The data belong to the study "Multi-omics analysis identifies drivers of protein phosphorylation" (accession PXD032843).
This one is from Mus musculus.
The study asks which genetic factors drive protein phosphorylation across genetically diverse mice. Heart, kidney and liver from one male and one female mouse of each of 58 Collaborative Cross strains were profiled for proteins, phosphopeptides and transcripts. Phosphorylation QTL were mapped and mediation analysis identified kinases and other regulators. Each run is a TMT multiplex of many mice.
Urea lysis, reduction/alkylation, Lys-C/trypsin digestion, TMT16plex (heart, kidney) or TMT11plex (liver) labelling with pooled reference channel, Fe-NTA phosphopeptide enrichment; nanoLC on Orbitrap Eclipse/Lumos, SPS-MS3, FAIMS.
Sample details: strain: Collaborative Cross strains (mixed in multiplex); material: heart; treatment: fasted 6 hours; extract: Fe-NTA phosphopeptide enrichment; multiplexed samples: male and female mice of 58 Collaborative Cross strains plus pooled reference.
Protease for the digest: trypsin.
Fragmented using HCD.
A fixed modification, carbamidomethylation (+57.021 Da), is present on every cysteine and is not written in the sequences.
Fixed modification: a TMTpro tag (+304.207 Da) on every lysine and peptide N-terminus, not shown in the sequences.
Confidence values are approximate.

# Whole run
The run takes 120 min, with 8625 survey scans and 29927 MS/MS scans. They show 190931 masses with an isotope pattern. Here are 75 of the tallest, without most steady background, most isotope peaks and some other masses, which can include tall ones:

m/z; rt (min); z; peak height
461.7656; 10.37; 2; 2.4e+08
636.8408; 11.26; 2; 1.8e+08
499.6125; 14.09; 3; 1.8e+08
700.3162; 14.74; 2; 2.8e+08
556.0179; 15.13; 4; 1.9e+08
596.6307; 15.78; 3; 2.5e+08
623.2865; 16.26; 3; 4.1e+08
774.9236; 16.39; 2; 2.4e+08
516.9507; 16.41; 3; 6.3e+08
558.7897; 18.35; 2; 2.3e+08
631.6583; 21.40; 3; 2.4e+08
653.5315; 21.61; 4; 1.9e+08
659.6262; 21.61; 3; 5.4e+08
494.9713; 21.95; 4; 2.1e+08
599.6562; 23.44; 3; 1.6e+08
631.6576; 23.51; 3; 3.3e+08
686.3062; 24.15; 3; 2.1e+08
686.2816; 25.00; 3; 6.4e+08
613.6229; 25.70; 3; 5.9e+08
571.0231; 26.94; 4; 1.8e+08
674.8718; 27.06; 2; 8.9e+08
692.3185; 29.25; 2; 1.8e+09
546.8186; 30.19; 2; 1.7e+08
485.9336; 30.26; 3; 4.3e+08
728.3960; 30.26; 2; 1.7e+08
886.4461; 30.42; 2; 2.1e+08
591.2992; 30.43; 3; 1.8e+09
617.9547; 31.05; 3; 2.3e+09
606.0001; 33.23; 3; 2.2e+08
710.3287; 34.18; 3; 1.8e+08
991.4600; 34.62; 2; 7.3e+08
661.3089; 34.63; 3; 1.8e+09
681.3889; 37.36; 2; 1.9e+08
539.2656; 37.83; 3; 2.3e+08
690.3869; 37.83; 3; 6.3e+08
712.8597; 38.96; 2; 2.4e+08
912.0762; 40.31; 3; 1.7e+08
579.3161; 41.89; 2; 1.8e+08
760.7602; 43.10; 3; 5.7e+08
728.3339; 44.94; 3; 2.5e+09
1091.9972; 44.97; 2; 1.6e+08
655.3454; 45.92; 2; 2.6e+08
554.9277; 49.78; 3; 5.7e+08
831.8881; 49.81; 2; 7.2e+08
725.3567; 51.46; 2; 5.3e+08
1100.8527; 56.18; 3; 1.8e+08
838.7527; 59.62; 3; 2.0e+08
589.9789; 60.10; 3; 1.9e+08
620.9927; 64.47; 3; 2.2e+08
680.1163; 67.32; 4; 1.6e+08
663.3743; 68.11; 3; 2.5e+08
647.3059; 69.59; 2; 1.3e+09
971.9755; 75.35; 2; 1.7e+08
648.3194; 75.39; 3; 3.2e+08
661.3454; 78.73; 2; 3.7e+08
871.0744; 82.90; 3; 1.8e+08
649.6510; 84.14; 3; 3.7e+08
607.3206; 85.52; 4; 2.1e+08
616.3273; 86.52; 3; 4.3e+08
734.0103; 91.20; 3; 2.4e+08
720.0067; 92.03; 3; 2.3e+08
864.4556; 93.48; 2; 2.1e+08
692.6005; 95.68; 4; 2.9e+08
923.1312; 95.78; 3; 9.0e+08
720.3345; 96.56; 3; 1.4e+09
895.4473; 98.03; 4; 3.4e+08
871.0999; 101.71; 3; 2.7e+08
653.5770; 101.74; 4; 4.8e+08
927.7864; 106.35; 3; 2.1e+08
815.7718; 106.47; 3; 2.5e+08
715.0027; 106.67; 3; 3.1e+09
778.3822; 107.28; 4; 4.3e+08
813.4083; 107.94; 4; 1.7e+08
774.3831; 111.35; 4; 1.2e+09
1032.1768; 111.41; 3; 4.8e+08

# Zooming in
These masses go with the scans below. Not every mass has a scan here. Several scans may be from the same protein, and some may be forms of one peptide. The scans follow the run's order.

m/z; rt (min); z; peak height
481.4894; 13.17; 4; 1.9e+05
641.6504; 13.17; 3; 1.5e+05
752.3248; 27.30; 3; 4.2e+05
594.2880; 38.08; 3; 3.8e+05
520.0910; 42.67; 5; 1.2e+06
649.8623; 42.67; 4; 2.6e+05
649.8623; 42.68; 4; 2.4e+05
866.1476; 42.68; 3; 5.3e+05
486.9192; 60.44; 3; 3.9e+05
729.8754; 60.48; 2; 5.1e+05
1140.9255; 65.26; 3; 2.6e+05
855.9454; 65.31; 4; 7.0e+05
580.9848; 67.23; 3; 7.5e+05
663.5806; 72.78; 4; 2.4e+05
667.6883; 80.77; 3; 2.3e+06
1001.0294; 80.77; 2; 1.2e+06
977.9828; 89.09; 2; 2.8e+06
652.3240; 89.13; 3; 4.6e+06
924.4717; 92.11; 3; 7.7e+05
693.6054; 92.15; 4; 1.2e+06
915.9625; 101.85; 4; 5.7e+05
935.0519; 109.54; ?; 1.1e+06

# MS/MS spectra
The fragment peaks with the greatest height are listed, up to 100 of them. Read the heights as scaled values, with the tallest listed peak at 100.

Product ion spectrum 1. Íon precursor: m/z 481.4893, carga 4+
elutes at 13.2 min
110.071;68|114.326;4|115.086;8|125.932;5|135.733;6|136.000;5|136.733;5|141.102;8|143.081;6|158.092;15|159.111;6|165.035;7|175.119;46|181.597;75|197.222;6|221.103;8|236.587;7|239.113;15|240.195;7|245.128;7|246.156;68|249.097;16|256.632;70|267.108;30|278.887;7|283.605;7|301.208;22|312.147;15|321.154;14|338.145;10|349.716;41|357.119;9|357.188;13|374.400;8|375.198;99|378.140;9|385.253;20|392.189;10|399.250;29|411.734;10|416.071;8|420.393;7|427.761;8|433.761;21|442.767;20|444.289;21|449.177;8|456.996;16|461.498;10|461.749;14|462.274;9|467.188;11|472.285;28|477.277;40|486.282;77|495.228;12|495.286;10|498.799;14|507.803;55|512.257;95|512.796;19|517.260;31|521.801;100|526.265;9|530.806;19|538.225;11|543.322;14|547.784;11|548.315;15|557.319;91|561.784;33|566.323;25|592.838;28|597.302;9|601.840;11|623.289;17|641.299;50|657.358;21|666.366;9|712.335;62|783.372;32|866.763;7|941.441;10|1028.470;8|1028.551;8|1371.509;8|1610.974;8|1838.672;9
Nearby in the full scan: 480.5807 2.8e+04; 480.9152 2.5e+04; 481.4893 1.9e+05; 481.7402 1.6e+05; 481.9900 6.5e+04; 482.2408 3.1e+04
Best hit: RPAS[Phospho]VSSAAAEHEAR
Match probability: 0.99
Close rivals: none in contention
Fragment annotation:
* 110.07 = imm(H)
* 115.09 = int(AA-28)
* 143.08 = int(AA)
* 158.09 = y1-17
* 175.12 = y1
* 239.11 = int(EH-28)
* 246.16 = y2
* 249.10 = int(EH-18)
* 256.63 = y4^2+
* 267.11 = int(EH)
* 312.15 = y5-18^2+
* 321.15 = y5^2+
* 338.15 = int(AEH)
* 349.72 = b4-98^2+
* 357.19 = y3-18
* 375.20 = y3
* 392.19 = y7^2+
* 399.25 = b5-98^2+
* 442.77 = b6-98^2+
* 457.00 = p-98^4+
* 467.19 = int(AEHE)
* 486.28 = b7-98^2+
* 495.23 = y4-17
* 512.26 = y4
* 521.80 = b8-98^2+
* 526.27 = b7-18^2+
* 557.32 = b9-98^2+
* 561.78 = b8-18^2+
* 592.84 = b10-98^2+
* 597.30 = b9-18^2+
* 623.29 = y5-18
* 641.30 = y5
* 657.36 = b11-98^2+
* 712.34 = y6
* 783.37 = y7
* 941.44 = y9
* 1028.47 = y10

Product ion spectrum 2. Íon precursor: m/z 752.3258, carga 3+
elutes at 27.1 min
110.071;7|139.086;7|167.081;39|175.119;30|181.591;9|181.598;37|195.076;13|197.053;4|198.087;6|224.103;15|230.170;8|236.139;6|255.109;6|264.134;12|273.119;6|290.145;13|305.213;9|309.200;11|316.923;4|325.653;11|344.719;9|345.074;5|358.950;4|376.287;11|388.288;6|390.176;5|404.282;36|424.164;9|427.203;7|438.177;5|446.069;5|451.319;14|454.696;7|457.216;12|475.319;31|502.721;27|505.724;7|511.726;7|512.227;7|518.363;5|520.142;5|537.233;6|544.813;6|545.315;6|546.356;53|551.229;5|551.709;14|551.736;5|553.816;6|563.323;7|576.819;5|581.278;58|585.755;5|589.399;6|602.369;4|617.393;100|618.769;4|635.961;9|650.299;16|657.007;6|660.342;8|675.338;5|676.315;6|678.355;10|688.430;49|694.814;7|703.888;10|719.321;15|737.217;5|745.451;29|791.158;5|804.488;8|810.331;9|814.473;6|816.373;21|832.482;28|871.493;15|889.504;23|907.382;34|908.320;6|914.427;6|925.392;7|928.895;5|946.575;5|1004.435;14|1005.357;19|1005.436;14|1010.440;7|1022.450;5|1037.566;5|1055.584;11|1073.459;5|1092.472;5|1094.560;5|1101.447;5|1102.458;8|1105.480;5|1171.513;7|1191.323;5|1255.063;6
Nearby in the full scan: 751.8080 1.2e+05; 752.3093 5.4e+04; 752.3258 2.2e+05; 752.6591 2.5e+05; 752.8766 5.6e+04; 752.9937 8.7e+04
Best hit: VAAAAGSGPS[Phospho]PPCS[Phospho]PGHDR
Match probability: 0.99
Close rivals: none in contention
Fragment annotation:
* 110.07 = imm(H)
* 175.12 = y1
* 273.12 = y2-17
* 290.15 = y2
* 305.21 = cleaved tag
* 325.65 = y6-98^2+
* 376.29 = a1
* 404.28 = b1
* 427.20 = y3
* 475.32 = b2
* 502.72 = y9-98^2+
* 518.36 = a3
* 546.36 = b3
* 551.71 = y9^2+
* 581.28 = y5
* 589.40 = a4
* 617.39 = b4
* 650.30 = y6-98
* 688.43 = b5
* 745.45 = b6
* 804.49 = a7
* 810.33 = y7-98
* 814.47 = b7-18
* 832.48 = b7
* 871.49 = b8-18
* 889.50 = b8
* 907.38 = y8-98
* 1004.44 = y9-98
* 1005.36 = y8
* 1005.44 = y9-98 iso1
* 1055.58 = b10-98

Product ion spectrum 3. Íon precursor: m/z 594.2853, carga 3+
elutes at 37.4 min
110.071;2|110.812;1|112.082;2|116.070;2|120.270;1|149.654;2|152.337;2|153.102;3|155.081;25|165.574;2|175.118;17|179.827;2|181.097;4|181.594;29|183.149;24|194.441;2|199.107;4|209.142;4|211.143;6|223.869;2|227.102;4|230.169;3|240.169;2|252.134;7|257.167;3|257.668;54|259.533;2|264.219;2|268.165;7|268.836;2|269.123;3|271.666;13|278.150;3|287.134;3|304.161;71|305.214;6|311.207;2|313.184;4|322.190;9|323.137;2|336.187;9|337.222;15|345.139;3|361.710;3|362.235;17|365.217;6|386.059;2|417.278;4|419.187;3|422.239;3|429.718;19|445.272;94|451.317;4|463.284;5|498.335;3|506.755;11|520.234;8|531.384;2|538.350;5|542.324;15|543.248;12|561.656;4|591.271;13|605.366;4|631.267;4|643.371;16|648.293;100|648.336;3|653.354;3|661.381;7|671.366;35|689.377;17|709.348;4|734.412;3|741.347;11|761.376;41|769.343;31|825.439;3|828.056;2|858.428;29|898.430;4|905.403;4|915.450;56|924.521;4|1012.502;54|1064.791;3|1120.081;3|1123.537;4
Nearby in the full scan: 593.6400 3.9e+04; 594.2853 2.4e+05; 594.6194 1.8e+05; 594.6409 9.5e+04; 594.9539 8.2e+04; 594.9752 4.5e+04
Best hit: GT[Phospho]PEPGPLGATDER
Match probability: 0.99
Close rivals: none in contention
Fragment annotation:
* 155.08 = int(PG)
* 175.12 = y1
* 183.15 = int(PL-28)
* 199.11 = int(PE-28)
* 211.14 = int(PL)
* 227.10 = int(PE)
* 252.13 = int(PGP)
* 268.17 = int(GPL)
* 287.13 = y2-17
* 304.16 = y2
* 305.21 = cleaved tag
* 345.14 = int(GATD)
* 362.24 = b1
* 365.22 = int(PGPL)
* 419.19 = y3
* 422.24 = int(PGPLG)
* 429.72 = y8^2+
* 445.27 = b2-98
* 506.76 = y10^2+
* 520.23 = y4
* 542.32 = b3-98
* 543.25 = b2
* 591.27 = y5
* 631.27 = y6-17
* 648.29 = y6
* 671.37 = b4-98
* 741.35 = a4
* 761.38 = y7
* 769.34 = b4
* 825.44 = b6-98
* 858.43 = y8
* 898.43 = y9-17
* 905.40 = b6-18
* 915.45 = y9
* 1012.50 = y10
* 1123.54 = y11-18

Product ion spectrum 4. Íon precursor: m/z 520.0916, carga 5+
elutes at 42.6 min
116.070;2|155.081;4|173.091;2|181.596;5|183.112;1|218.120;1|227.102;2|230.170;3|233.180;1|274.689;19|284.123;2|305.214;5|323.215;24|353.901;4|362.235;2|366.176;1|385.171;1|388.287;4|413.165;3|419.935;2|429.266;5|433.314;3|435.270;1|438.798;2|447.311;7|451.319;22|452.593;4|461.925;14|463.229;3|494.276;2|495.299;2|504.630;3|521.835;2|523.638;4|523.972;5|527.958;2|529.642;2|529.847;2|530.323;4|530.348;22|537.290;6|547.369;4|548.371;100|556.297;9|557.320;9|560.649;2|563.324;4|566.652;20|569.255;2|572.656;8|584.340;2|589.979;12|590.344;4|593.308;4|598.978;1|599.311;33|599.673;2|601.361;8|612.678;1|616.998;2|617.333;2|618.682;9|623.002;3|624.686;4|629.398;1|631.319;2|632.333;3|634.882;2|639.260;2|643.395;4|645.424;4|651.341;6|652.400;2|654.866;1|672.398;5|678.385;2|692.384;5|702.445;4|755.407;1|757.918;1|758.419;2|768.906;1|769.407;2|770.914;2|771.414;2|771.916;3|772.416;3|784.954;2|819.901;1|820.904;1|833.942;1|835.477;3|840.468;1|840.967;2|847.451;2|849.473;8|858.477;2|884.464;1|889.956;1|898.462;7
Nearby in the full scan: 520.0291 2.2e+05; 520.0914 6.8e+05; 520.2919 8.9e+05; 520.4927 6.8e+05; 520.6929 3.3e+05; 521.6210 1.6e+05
Best hit: RKPS[Phospho]PEPEGEVGPPK
Match probability: 0.99
Close rivals: none in contention
Fragment annotation:
* 155.08 = int(GP)
* 227.10 = int(PE)
* 274.69 = y2^2+
* 284.12 = int(PEG)
* 305.21 = cleaved tag
* 323.22 = y3^2+
* 413.17 = int(EPEG)
* 438.80 = b2-17^2+
* 447.31 = b2^2+
* 451.32 = y1
* 461.93 = b6^3+
* 494.28 = b7^3+
* 530.35 = b4-98^2+
* 537.29 = b8^3+
* 548.37 = y2
* 556.30 = b9^3+
* 569.26 = int(PEGEVG)
* 599.31 = b10^3+
* 632.33 = b11^3+
* 639.26 = int(PEPEGE)
* 643.40 = b6-98^2+
* 645.42 = y3
* 651.34 = b12^3+
* 692.38 = b6^2+
* 702.45 = y4
* 784.95 = b9-98^2+
* 833.94 = b9^2+
* 849.47 = b10-98^2+
* 889.96 = b10-17^2+
* 898.46 = b10^2+

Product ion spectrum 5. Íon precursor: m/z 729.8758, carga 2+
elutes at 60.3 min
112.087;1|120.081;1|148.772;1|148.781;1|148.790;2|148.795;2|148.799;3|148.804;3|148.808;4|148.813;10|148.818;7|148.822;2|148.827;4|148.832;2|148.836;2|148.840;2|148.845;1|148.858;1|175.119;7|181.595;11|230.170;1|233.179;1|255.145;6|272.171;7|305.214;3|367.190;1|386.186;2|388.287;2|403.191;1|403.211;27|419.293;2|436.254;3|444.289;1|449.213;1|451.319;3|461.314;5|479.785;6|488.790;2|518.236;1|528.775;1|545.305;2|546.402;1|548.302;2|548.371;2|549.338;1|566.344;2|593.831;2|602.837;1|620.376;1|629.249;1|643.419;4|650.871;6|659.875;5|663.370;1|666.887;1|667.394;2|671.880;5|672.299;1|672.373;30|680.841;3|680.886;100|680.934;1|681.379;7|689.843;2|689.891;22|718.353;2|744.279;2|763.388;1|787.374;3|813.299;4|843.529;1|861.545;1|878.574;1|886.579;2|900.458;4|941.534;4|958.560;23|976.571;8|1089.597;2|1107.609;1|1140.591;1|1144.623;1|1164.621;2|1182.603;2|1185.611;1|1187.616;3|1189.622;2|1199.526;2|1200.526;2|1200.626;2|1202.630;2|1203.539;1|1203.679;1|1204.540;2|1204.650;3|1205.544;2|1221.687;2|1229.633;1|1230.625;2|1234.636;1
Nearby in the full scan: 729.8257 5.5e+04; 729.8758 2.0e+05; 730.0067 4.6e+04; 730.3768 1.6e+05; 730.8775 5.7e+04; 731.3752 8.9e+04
Best hit: RIS[Phospho]LSDMPR
Match probability: 0.90
Close rivals: RISLS[Phospho]DMPR 0.05
Fragment annotation for the first candidate:
* 112.09 = imm(R-17)
* 175.12 = y1
* 255.15 = y2-17
* 272.17 = y2
* 305.21 = cleaved tag
* 386.19 = y3-17
* 403.21 = y3
* 461.31 = b1
* 479.79 = b6-98^2+
* 518.24 = y4
* 528.78 = b6^2+
* 545.31 = b7-98^2+
* 546.40 = a2
* 593.83 = b8-98^2+
* 643.42 = b3-98
* 680.89 = p-98^2+
* 718.35 = y6
* 787.37 = y7-98
* 843.53 = b5-98
* 900.46 = y8-98
* 958.56 = b6-98
* 1089.60 = b7-98

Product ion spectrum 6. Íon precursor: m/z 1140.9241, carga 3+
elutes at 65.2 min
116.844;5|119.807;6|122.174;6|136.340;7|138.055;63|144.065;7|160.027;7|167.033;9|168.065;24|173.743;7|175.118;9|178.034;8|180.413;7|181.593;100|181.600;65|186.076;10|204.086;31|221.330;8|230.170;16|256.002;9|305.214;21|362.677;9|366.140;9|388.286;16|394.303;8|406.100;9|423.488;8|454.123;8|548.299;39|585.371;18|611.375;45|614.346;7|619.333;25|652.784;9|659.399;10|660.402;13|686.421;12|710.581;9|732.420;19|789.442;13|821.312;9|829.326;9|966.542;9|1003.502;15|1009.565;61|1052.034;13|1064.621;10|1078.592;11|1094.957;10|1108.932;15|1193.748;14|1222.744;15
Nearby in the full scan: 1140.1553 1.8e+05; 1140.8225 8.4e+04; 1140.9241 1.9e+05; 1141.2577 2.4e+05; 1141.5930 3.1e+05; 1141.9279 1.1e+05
Best hit: QDAIGKPPPSSTSAGNQS[Phospho]PPETPVLTR
Match probability: 0.80
Close rivals: none in contention
Fragment annotation:
* 175.12 = y1
* 305.21 = cleaved tag
* 548.30 = b2
* 585.37 = y5
* 611.38 = b6^2+
* 619.33 = b3
* 686.42 = y6
* 732.42 = b4
* 789.44 = b5
* 1009.57 = y9
* 1078.59 = y10-98

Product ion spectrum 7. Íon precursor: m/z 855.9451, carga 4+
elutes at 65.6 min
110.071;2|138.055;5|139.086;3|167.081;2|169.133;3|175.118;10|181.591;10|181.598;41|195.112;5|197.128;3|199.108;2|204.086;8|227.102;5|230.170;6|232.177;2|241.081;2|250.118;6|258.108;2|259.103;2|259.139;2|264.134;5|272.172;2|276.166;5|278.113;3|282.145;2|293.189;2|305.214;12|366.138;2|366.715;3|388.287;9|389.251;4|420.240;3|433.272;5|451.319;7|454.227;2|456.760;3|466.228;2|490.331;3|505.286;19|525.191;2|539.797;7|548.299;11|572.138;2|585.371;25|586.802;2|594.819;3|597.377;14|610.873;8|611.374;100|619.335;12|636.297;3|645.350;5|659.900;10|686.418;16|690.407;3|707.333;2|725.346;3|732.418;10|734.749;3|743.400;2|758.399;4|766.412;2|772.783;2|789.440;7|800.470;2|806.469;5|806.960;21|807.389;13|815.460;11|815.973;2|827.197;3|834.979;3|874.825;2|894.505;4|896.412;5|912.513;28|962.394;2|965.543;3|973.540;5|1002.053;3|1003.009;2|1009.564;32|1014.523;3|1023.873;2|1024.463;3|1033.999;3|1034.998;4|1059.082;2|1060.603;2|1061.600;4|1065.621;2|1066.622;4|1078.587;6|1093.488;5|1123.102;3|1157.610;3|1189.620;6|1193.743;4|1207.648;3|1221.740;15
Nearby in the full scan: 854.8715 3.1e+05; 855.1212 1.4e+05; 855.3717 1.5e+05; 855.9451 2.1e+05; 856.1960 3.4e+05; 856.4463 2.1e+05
Best hit: QDAIGKPPPSSTSAGNQS[Phospho]PPETPVLTR
Match probability: 0.99
Close rivals: none in contention
Fragment annotation:
* 169.13 = int(PV-28)
* 175.12 = y1
* 195.11 = int(PP)
* 197.13 = int(PV)
* 199.11 = int(TP)
* 227.10 = int(PE)
* 259.14 = y2-17
* 264.13 = int(PPS-18)
* 276.17 = y2
* 282.15 = int(PPS)
* 293.19 = y5^2+
* 305.21 = cleaved tag
* 389.25 = y3
* 433.27 = b1
* 456.76 = y8^2+
* 466.23 = int(PPPSS)
* 490.33 = int(GK)
* 505.29 = y9^2+
* 539.80 = y10-98^2+
* 548.30 = b2
* 585.37 = y5
* 611.37 = b6^2+
* 619.34 = b3
* 659.90 = b7^2+
* 686.42 = y6
* 732.42 = b4
* 789.44 = b5
* 800.47 = b10^2+
* 815.46 = y7
* 834.98 = b11-18^2+
* 894.51 = b12^2+
* 912.51 = y8
* 973.54 = b14^2+
* 1002.05 = b15^2+
* 1003.01 = y20-98^2+
* 1009.56 = y9
* 1059.08 = b16^2+
* 1078.59 = y10-98
* 1123.10 = b17^2+
* 1157.61 = b18-98^2+
* 1193.74 = a6
* 1221.74 = b6

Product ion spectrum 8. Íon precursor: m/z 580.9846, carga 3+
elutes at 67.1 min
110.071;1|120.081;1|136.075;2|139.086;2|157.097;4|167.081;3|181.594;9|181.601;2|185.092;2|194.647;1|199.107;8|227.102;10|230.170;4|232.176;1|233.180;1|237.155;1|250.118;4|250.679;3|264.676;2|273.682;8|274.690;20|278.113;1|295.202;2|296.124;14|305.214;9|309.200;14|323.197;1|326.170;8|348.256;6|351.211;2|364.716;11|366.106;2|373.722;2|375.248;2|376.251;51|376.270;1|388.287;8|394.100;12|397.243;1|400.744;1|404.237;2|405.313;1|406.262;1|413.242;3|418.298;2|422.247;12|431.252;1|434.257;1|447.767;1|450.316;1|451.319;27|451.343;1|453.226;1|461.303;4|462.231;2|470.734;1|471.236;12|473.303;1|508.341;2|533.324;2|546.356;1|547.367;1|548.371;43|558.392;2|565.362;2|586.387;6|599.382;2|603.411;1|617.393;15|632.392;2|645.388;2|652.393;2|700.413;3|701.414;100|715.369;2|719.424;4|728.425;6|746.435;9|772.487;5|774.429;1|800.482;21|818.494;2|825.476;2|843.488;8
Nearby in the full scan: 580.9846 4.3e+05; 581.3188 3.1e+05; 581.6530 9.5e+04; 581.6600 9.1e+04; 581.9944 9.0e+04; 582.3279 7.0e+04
Best hit: APLDVPES[Phospho]PK
Match probability: 0.99
Close rivals: none in contention
Fragment annotation:
* 199.11 = int(PE-28)
* 227.10 = int(PE)
* 274.69 = y2^2+
* 305.21 = cleaved tag
* 309.20 = y3-98^2+
* 326.17 = int(PLD)
* 348.26 = a1
* 373.72 = y4-98^2+
* 376.25 = b1
* 394.10 = int(PES[Phospho])
* 422.25 = y5-98^2+
* 451.32 = y1
* 462.23 = y5-18^2+
* 471.24 = y5^2+
* 473.30 = b2
* 548.37 = y2
* 558.39 = a3
* 586.39 = b3
* 617.39 = y3-98
* 701.41 = b4
* 715.37 = y3
* 746.44 = y4-98
* 772.49 = a5
* 800.48 = b5
* 843.49 = y5-98

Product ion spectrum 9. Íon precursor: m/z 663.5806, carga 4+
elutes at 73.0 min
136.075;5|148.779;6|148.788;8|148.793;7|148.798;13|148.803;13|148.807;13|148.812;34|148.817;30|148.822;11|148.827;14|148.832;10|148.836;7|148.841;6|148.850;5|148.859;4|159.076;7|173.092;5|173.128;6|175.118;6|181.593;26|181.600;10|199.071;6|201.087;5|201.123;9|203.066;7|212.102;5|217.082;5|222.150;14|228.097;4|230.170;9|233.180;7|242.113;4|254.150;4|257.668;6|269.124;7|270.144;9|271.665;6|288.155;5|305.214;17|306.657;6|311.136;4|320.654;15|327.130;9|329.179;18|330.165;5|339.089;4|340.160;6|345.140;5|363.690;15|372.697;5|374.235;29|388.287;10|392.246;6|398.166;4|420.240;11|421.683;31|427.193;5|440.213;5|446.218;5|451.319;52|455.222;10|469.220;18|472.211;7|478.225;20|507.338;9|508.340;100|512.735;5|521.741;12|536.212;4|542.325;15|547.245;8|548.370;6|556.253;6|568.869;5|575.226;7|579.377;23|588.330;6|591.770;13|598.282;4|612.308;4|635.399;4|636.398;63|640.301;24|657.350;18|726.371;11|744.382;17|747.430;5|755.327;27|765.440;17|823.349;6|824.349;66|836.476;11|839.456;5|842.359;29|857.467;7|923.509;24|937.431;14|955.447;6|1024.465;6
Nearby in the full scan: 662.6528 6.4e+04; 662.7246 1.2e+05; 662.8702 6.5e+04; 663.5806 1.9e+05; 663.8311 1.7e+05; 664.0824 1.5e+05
Best hit: S[Phospho]PADSLSSAAGASELSAEGAGK
Match probability: 0.99
Close rivals: none in contention
Fragment annotation:
* 159.08 = int(SA)
* 173.09 = int(AE-28)
* 173.13 = int(SL-28)
* 199.07 = int(SE-18)
* 201.09 = int(AE)
* 201.12 = int(SL)
* 203.07 = int(DS)
* 217.08 = int(SE)
* 270.14 = int(SLS-18)
* 288.16 = int(SLS)
* 305.21 = cleaved tag
* 330.17 = int(SEL)
* 345.14 = int(GASE)
* 451.32 = y1
* 472.21 = b1
* 508.34 = y2
* 542.33 = b3-98
* 579.38 = y3
* 612.31 = a3
* 636.40 = y4
* 640.30 = b3
* 657.35 = b4-98
* 744.38 = b5-98
* 747.43 = y5-18
* 755.33 = b4
* 765.44 = y5
* 824.35 = b5-18
* 836.48 = y6
* 842.36 = b5
* 857.47 = b6-98
* 923.51 = y7
* 937.43 = b6-18
* 955.45 = b6
* 1024.47 = b7-18

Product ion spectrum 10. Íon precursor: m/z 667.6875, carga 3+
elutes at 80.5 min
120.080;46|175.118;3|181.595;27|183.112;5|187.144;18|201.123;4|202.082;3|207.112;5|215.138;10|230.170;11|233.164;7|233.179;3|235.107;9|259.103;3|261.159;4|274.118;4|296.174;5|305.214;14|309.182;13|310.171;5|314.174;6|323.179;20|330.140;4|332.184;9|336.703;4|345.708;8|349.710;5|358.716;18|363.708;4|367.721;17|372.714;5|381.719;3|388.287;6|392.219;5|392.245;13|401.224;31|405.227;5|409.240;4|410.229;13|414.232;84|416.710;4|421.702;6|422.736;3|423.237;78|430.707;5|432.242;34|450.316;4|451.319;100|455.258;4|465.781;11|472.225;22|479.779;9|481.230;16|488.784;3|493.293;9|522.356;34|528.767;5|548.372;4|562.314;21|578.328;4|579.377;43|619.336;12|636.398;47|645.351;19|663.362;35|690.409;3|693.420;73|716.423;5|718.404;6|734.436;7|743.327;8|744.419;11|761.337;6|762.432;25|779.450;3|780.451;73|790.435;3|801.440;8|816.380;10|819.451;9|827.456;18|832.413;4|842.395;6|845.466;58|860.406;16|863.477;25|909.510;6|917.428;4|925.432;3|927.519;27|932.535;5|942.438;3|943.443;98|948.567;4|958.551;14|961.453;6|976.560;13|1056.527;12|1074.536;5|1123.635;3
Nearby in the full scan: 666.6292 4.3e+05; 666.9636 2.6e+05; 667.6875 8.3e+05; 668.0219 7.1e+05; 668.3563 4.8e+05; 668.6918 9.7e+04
Best hit: STS[Phospho]TVTLFSGGGAK
Match probability: 0.95
Close rivals: none in contention
Fragment annotation:
* 120.08 = imm(F)
* 183.11 = int(TV-18)
* 187.14 = int(TL-28)
* 201.12 = int(TV)
* 202.08 = int(SGG)
* 207.11 = int(FS-28)
* 215.14 = int(TL)
* 233.16 = int(LF-28)
* 235.11 = int(FS)
* 259.10 = int(SGGG)
* 261.16 = int(LF)
* 305.21 = cleaved tag
* 392.25 = b1
* 451.32 = y1
* 455.26 = y7-18^2+
* 493.29 = b2
* 522.36 = y2
* 562.31 = b3-98
* 579.38 = y3
* 636.40 = y4
* 663.36 = b4-98
* 693.42 = y5
* 743.33 = b4-18
* 761.34 = b4
* 762.43 = b5-98
* 780.45 = y6
* 832.41 = a5
* 842.40 = b5-18
* 860.41 = b5
* 863.48 = b6-98
* 909.51 = y7-18
* 927.52 = y7
* 943.44 = b6-18
* 961.45 = b6
* 976.56 = b7-98
* 1056.53 = b7-18
* 1074.54 = b7
* 1123.64 = b8-98

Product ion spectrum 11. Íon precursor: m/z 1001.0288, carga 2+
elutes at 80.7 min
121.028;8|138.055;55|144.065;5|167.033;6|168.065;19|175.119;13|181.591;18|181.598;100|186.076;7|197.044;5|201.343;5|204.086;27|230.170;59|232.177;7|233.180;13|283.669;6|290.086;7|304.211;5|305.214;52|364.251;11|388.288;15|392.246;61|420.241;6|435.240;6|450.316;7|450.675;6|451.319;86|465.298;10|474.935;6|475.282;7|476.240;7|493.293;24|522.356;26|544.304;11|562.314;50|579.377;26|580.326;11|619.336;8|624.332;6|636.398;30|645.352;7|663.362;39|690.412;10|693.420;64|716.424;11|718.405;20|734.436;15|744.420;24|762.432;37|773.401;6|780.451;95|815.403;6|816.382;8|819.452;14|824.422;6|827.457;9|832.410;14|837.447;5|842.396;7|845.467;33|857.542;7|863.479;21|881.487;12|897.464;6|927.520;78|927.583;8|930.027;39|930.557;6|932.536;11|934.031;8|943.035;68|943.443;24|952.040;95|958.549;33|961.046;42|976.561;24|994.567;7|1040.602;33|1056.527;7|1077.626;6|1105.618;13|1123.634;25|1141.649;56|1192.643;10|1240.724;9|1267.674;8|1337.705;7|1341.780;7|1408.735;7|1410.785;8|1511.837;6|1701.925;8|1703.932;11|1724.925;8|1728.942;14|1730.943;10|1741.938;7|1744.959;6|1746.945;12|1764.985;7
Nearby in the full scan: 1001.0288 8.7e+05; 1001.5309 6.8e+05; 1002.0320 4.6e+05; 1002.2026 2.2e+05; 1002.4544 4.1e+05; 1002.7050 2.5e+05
The same neutral mass as scan 10, in a different charge state and at about the same time. Recurring here: scan 10's b2, y1, y2, y3, y4, y5, y6 and y7.
Best hit: STS[Phospho]TVTLFSGGGAK
Match probability: 0.90
Close rivals: STST[Phospho]VTLFSGGGAK 0.05
Fragment annotation for the first candidate:
* 305.21 = cleaved tag
* 364.25 = a1
* 392.25 = b1
* 451.32 = y1
* 465.30 = a2
* 475.28 = b2-18
* 493.29 = b2
* 522.36 = y2
* 562.31 = b3-98
* 579.38 = y3
* 636.40 = y4
* 663.36 = b4-98
* 693.42 = y5
* 762.43 = b5-98
* 780.45 = y6
* 842.40 = b5-18
* 863.48 = b6-98
* 927.52 = y7
* 943.44 = b6-18
* 952.04 = p-98^2+
* 976.56 = b7-98
* 1040.60 = y8
* 1056.53 = b7-18
* 1123.63 = b8-98
* 1141.65 = y9
* 1240.72 = y10
* 1267.67 = b10-98
* 1410.79 = y12-98
* 1511.84 = y13-98

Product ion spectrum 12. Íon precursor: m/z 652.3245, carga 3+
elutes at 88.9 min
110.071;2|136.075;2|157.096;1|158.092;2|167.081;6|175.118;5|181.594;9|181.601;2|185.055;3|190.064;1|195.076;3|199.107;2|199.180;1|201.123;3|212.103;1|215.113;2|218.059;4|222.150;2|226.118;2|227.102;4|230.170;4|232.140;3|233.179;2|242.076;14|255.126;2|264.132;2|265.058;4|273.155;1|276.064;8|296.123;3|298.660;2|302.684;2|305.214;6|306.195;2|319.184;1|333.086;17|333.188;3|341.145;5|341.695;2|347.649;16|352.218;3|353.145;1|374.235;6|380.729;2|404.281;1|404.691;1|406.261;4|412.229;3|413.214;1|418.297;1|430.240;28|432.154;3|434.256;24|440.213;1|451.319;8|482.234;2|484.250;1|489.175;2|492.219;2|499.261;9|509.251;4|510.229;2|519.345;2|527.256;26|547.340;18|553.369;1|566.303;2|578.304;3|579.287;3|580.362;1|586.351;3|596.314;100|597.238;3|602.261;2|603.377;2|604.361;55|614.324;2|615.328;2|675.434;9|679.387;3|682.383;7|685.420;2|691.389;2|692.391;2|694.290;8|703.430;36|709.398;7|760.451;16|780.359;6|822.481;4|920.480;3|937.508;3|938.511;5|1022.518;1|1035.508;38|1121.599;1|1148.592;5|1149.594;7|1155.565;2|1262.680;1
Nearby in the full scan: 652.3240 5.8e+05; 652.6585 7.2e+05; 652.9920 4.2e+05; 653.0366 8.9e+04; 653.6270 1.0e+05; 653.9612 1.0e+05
Best hit: EIGVGCDLLPS[Phospho]PTGR
Match probability: 0.99
Close rivals: none in contention
Fragment annotation:
* 157.10 = int(GV)
* 158.09 = y1-17
* 175.12 = y1
* 190.06 = int(GC-28)
* 199.11 = int(PT)
* 215.11 = y2-17
* 218.06 = int(GC)
* 232.14 = y2
* 265.06 = int(PS[Phospho])
* 276.06 = int(CD)
* 298.66 = y6-98^2+
* 305.21 = cleaved tag
* 333.09 = int(GCD)
* 333.19 = y3
* 347.65 = y6^2+
* 406.26 = a1
* 412.23 = y4-18
* 413.21 = y4-17
* 430.24 = y4
* 432.15 = int(VGCD)
* 434.26 = b1
* 499.26 = y5-98
* 519.35 = a2
* 547.34 = b2
* 586.35 = b3-18
* 596.31 = y6-98
* 597.24 = y5
* 604.36 = b3
* 675.43 = a4
* 685.42 = b4-18
* 694.29 = y6
* 703.43 = b4
* 709.40 = y7-98
* 760.45 = b5
* 822.48 = y8-98
* 920.48 = b6
* 937.51 = y9-98
* 1035.51 = b7
* 1148.59 = b8
* 1149.59 = b8 iso1

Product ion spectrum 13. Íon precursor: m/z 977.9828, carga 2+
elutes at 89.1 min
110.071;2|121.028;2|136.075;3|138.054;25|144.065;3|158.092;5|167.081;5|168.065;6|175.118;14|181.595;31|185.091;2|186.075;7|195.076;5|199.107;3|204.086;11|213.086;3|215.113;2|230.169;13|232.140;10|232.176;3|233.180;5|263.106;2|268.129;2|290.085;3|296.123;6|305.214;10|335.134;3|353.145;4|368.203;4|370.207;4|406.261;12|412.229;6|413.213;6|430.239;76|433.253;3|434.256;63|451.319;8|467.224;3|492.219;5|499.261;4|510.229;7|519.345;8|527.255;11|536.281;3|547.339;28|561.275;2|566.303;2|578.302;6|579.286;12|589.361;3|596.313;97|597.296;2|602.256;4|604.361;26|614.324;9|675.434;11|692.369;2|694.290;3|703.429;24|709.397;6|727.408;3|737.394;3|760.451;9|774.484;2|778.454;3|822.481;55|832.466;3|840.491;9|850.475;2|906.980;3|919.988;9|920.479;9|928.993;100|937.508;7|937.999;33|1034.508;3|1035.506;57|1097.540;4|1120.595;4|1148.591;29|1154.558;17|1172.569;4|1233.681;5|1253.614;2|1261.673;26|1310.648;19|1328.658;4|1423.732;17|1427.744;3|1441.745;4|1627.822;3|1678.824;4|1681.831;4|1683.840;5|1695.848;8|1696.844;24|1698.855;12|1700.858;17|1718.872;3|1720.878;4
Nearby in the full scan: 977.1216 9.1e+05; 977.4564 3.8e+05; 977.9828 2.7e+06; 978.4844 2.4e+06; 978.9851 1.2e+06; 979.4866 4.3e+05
The same neutral mass as scan 12, in a different charge state and at about the same time. Shared peaks include scan 12's b5, b6, b7, b8, y1, y2, y4 and y6.
Best hit: EIGVGCDLLPS[Phospho]PTGR
Match probability: 0.99
Close rivals: none in contention
Fragment annotation:
* 158.09 = y1-17
* 175.12 = y1
* 199.11 = int(PT)
* 215.11 = y2-17
* 232.14 = y2
* 305.21 = cleaved tag
* 406.26 = a1
* 412.23 = y4-18
* 413.21 = y4-17
* 430.24 = y4
* 434.26 = b1
* 499.26 = y5-98
* 519.35 = a2
* 547.34 = b2
* 596.31 = y6-98
* 604.36 = b3
* 675.43 = a4
* 694.29 = y6
* 703.43 = b4
* 709.40 = y7-98
* 760.45 = b5
* 822.48 = y8-98
* 920.48 = b6
* 928.99 = p-98^2+
* 937.51 = y9-98
* 1035.51 = b7
* 1097.54 = y10-98
* 1120.60 = a8
* 1148.59 = b8
* 1154.56 = y11-98
* 1233.68 = a9
* 1261.67 = b9
* 1310.65 = y13-98
* 1423.73 = y14-98
* 1427.74 = b11-98

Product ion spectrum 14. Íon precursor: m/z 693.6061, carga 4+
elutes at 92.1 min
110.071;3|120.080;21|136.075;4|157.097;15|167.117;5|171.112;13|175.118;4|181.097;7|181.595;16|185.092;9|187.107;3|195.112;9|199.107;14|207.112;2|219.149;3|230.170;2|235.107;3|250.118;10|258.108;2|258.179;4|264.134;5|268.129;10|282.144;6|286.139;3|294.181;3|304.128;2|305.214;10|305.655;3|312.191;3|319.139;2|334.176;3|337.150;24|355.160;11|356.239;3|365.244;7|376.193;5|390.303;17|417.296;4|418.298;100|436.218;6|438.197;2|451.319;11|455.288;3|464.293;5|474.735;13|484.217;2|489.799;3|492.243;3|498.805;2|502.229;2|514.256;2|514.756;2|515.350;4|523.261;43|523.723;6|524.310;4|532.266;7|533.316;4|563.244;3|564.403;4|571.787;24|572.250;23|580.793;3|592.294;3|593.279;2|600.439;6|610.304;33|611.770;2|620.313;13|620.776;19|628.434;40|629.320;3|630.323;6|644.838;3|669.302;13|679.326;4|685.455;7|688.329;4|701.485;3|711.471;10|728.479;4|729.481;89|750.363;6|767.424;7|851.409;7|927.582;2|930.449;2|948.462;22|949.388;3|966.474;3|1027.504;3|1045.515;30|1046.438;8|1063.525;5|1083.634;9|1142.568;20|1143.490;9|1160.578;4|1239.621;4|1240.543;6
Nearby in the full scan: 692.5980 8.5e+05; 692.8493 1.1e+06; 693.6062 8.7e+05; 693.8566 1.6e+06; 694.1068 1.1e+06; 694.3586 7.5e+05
Best hit: IPITPTSSFVSPPPPTAS[Phospho]PHSNR
Match probability: 0.98
Close rivals: none in contention
Fragment annotation:
* 110.07 = imm(H)
* 120.08 = imm(F)
* 157.10 = int(SP-28)
* 167.12 = int(PP-28)
* 171.11 = int(TP-28)
* 175.12 = y1
* 181.10 = int(TP-18)
* 185.09 = int(SP)
* 187.11 = int(VS)
* 195.11 = int(PP)
* 199.11 = int(TP)
* 207.11 = int(SF-28)
* 235.11 = int(SF)
* 264.13 = int(SPP-18)
* 268.13 = int(PTS-18)
* 282.14 = int(SPP)
* 286.14 = int(PTS)
* 294.18 = int(PIT-18)
* 305.21 = cleaved tag
* 305.66 = y5^2+
* 312.19 = int(PIT)
* 334.18 = int(SFV)
* 376.19 = y3
* 390.30 = a1
* 418.30 = b1
* 474.74 = y9-98^2+
* 515.35 = b2
* 523.26 = y10-98^2+
* 523.72 = y9^2+
* 563.24 = y10-18^2+
* 571.79 = y11-98^2+
* 572.25 = y10^2+
* 592.29 = y5-18
* 593.28 = y5-17
* 600.44 = a3
* 610.30 = y5
* 611.77 = y11-18^2+
* 620.31 = y12-98^2+
* 620.78 = y11^2+
* 628.43 = b3
* 669.30 = y12^2+
* 679.33 = y6-98
* 701.49 = a4
* 711.47 = b4-18
* 729.48 = b4
* 750.36 = y7-98
* 851.41 = y8-98
* 927.58 = b6
* 948.46 = y9-98
* 949.39 = y8
* 1045.52 = y10-98
* 1046.44 = y9
* 1083.63 = b8-18
* 1142.57 = y11-98
* 1143.49 = y10
* 1239.62 = y12-98
* 1240.54 = y11

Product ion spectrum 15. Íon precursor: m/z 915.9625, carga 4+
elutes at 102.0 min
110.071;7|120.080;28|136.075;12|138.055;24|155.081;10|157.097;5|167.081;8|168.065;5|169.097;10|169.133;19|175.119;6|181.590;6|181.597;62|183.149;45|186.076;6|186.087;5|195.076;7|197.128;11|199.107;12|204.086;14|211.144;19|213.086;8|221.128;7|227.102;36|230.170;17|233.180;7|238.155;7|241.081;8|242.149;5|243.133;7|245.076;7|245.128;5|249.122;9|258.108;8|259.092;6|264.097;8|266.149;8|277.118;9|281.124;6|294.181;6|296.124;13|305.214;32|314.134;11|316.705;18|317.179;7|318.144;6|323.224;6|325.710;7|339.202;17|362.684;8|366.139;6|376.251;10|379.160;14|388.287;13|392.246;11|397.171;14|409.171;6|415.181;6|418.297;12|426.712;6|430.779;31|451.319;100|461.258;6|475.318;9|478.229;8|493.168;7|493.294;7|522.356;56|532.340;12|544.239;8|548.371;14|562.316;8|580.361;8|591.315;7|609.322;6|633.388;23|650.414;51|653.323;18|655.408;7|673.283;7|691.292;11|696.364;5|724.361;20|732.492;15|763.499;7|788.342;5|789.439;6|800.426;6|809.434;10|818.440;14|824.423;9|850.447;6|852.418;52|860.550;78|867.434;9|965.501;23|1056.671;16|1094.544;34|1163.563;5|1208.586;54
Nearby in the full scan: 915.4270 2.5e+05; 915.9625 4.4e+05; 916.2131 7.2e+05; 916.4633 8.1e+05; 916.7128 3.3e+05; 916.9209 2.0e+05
Best hit: STCAQLENPS[Phospho]VETLPESTFEPVPIQAK
Match probability: 0.40
Close rivals: STCAQLENPSVETLPES[Phospho]TFEPVPIQAK 0.25; STCAQLENPSVET[Phospho]LPESTFEPVPIQAK 0.20; STCAQLENPSVETLPEST[Phospho]FEPVPIQAK 0.15
Fragment annotation for the first candidate:
* 120.08 = imm(F)
* 169.13 = int(PV-28)
* 183.15 = int(LP-28)
* 197.13 = int(PV)
* 199.11 = int(PE-28)
* 211.14 = int(LP)
* 221.13 = int(TF-28)
* 227.10 = int(PE)
* 242.15 = int(QL)
* 243.13 = int(LE)
* 249.12 = int(TF)
* 277.12 = int(FE)
* 294.18 = int(PVP)
* 296.12 = int(PES-18)
* 305.21 = cleaved tag
* 314.13 = int(PES)
* 325.71 = y3^2+
* 339.20 = int(PIQ)
* 392.25 = b1
* 415.18 = int(PEST)
* 430.78 = y5^2+
* 451.32 = y1
* 493.17 = int(PS[Phospho]VE)
* 493.29 = b2
* 522.36 = y2
* 633.39 = y3-17
* 650.41 = y3
* 653.32 = b3
* 691.29 = int(PESTFE)
* 696.36 = a4
* 724.36 = b4
* 763.50 = y4
* 824.42 = a5
* 852.42 = b5
* 860.55 = y5
* 965.50 = b6
* 1056.67 = y7
* 1094.54 = b7
* 1208.59 = b8

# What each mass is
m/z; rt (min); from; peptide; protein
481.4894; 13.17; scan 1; RPAS[Phospho]VSSAAAEHEAR; Irf2bp2
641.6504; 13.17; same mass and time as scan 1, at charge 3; RPAS[Phospho]VSSAAAEHEAR; Irf2bp2
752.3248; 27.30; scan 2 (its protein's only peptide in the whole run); VAAAAGSGPS[Phospho]PPCS[Phospho]PGHDR; Pi4k2a (rests on one peptide)
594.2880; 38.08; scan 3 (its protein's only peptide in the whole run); GT[Phospho]PEPGPLGATDER; Dnpep (rests on one peptide)
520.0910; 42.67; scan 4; RKPS[Phospho]PEPEGEVGPPK; Irf2bp2
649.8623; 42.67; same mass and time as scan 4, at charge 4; RKPS[Phospho]PEPEGEVGPPK; Irf2bp2
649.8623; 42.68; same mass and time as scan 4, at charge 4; RKPS[Phospho]PEPEGEVGPPK; Irf2bp2
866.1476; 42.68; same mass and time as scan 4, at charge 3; RKPS[Phospho]PEPEGEVGPPK; Irf2bp2
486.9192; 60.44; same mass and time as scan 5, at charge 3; RIS[Phospho]LSDMPR (site uncertain); Zmynd8
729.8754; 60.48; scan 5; RIS[Phospho]LSDMPR (site uncertain); Zmynd8
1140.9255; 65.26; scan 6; QDAIGKPPPSSTSAGNQS[Phospho]PPETPVLTR (uncertain); Zmynd8, if the peptide is right
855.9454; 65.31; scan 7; QDAIGKPPPSSTSAGNQS[Phospho]PPETPVLTR; Zmynd8
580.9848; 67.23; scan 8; APLDVPES[Phospho]PK; Trappc12
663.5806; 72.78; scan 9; S[Phospho]PADSLSSAAGASELSAEGAGK; Irf2bp2
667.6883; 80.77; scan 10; STS[Phospho]TVTLFSGGGAK; Myzap
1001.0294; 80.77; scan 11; STS[Phospho]TVTLFSGGGAK (site uncertain); Myzap
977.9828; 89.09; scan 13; EIGVGCDLLPS[Phospho]PTGR; Myzap
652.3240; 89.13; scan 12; EIGVGCDLLPS[Phospho]PTGR; Myzap
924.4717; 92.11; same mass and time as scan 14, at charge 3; IPITPTSSFVSPPPPTAS[Phospho]PHSNR; Irf2bp2
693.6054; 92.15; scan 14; IPITPTSSFVSPPPPTAS[Phospho]PHSNR; Irf2bp2
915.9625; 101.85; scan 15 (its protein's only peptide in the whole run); STCAQLENPS[Phospho]VETLPESTFEPVPIQAK (site uncertain); Agt (rests on one peptide)
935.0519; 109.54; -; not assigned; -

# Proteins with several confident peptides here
- Scans 1, 4, 9 and 14: 4 peptides of Interferon regulatory factor 2-binding protein 2 (Irf2bp2, E9Q1P8). These scans cover residues 223-237, 250-271, 340-354 and 372-394 of its 570 residues.
- Scans 5 and 7: 2 peptides of Protein kinase C binding protein 1 (Zmynd8, Q80Y82). These scans cover residues 447-455 and 766-792 of its 1255 residues. Scan 6 may belong here too.
- Scans 10, 11, 12 and 13: 2 peptides of Myocardial zonula adherens protein (Myzap, Q3UIJ9). These scans cover residues 4-17 and 425-439 of its 466 residues.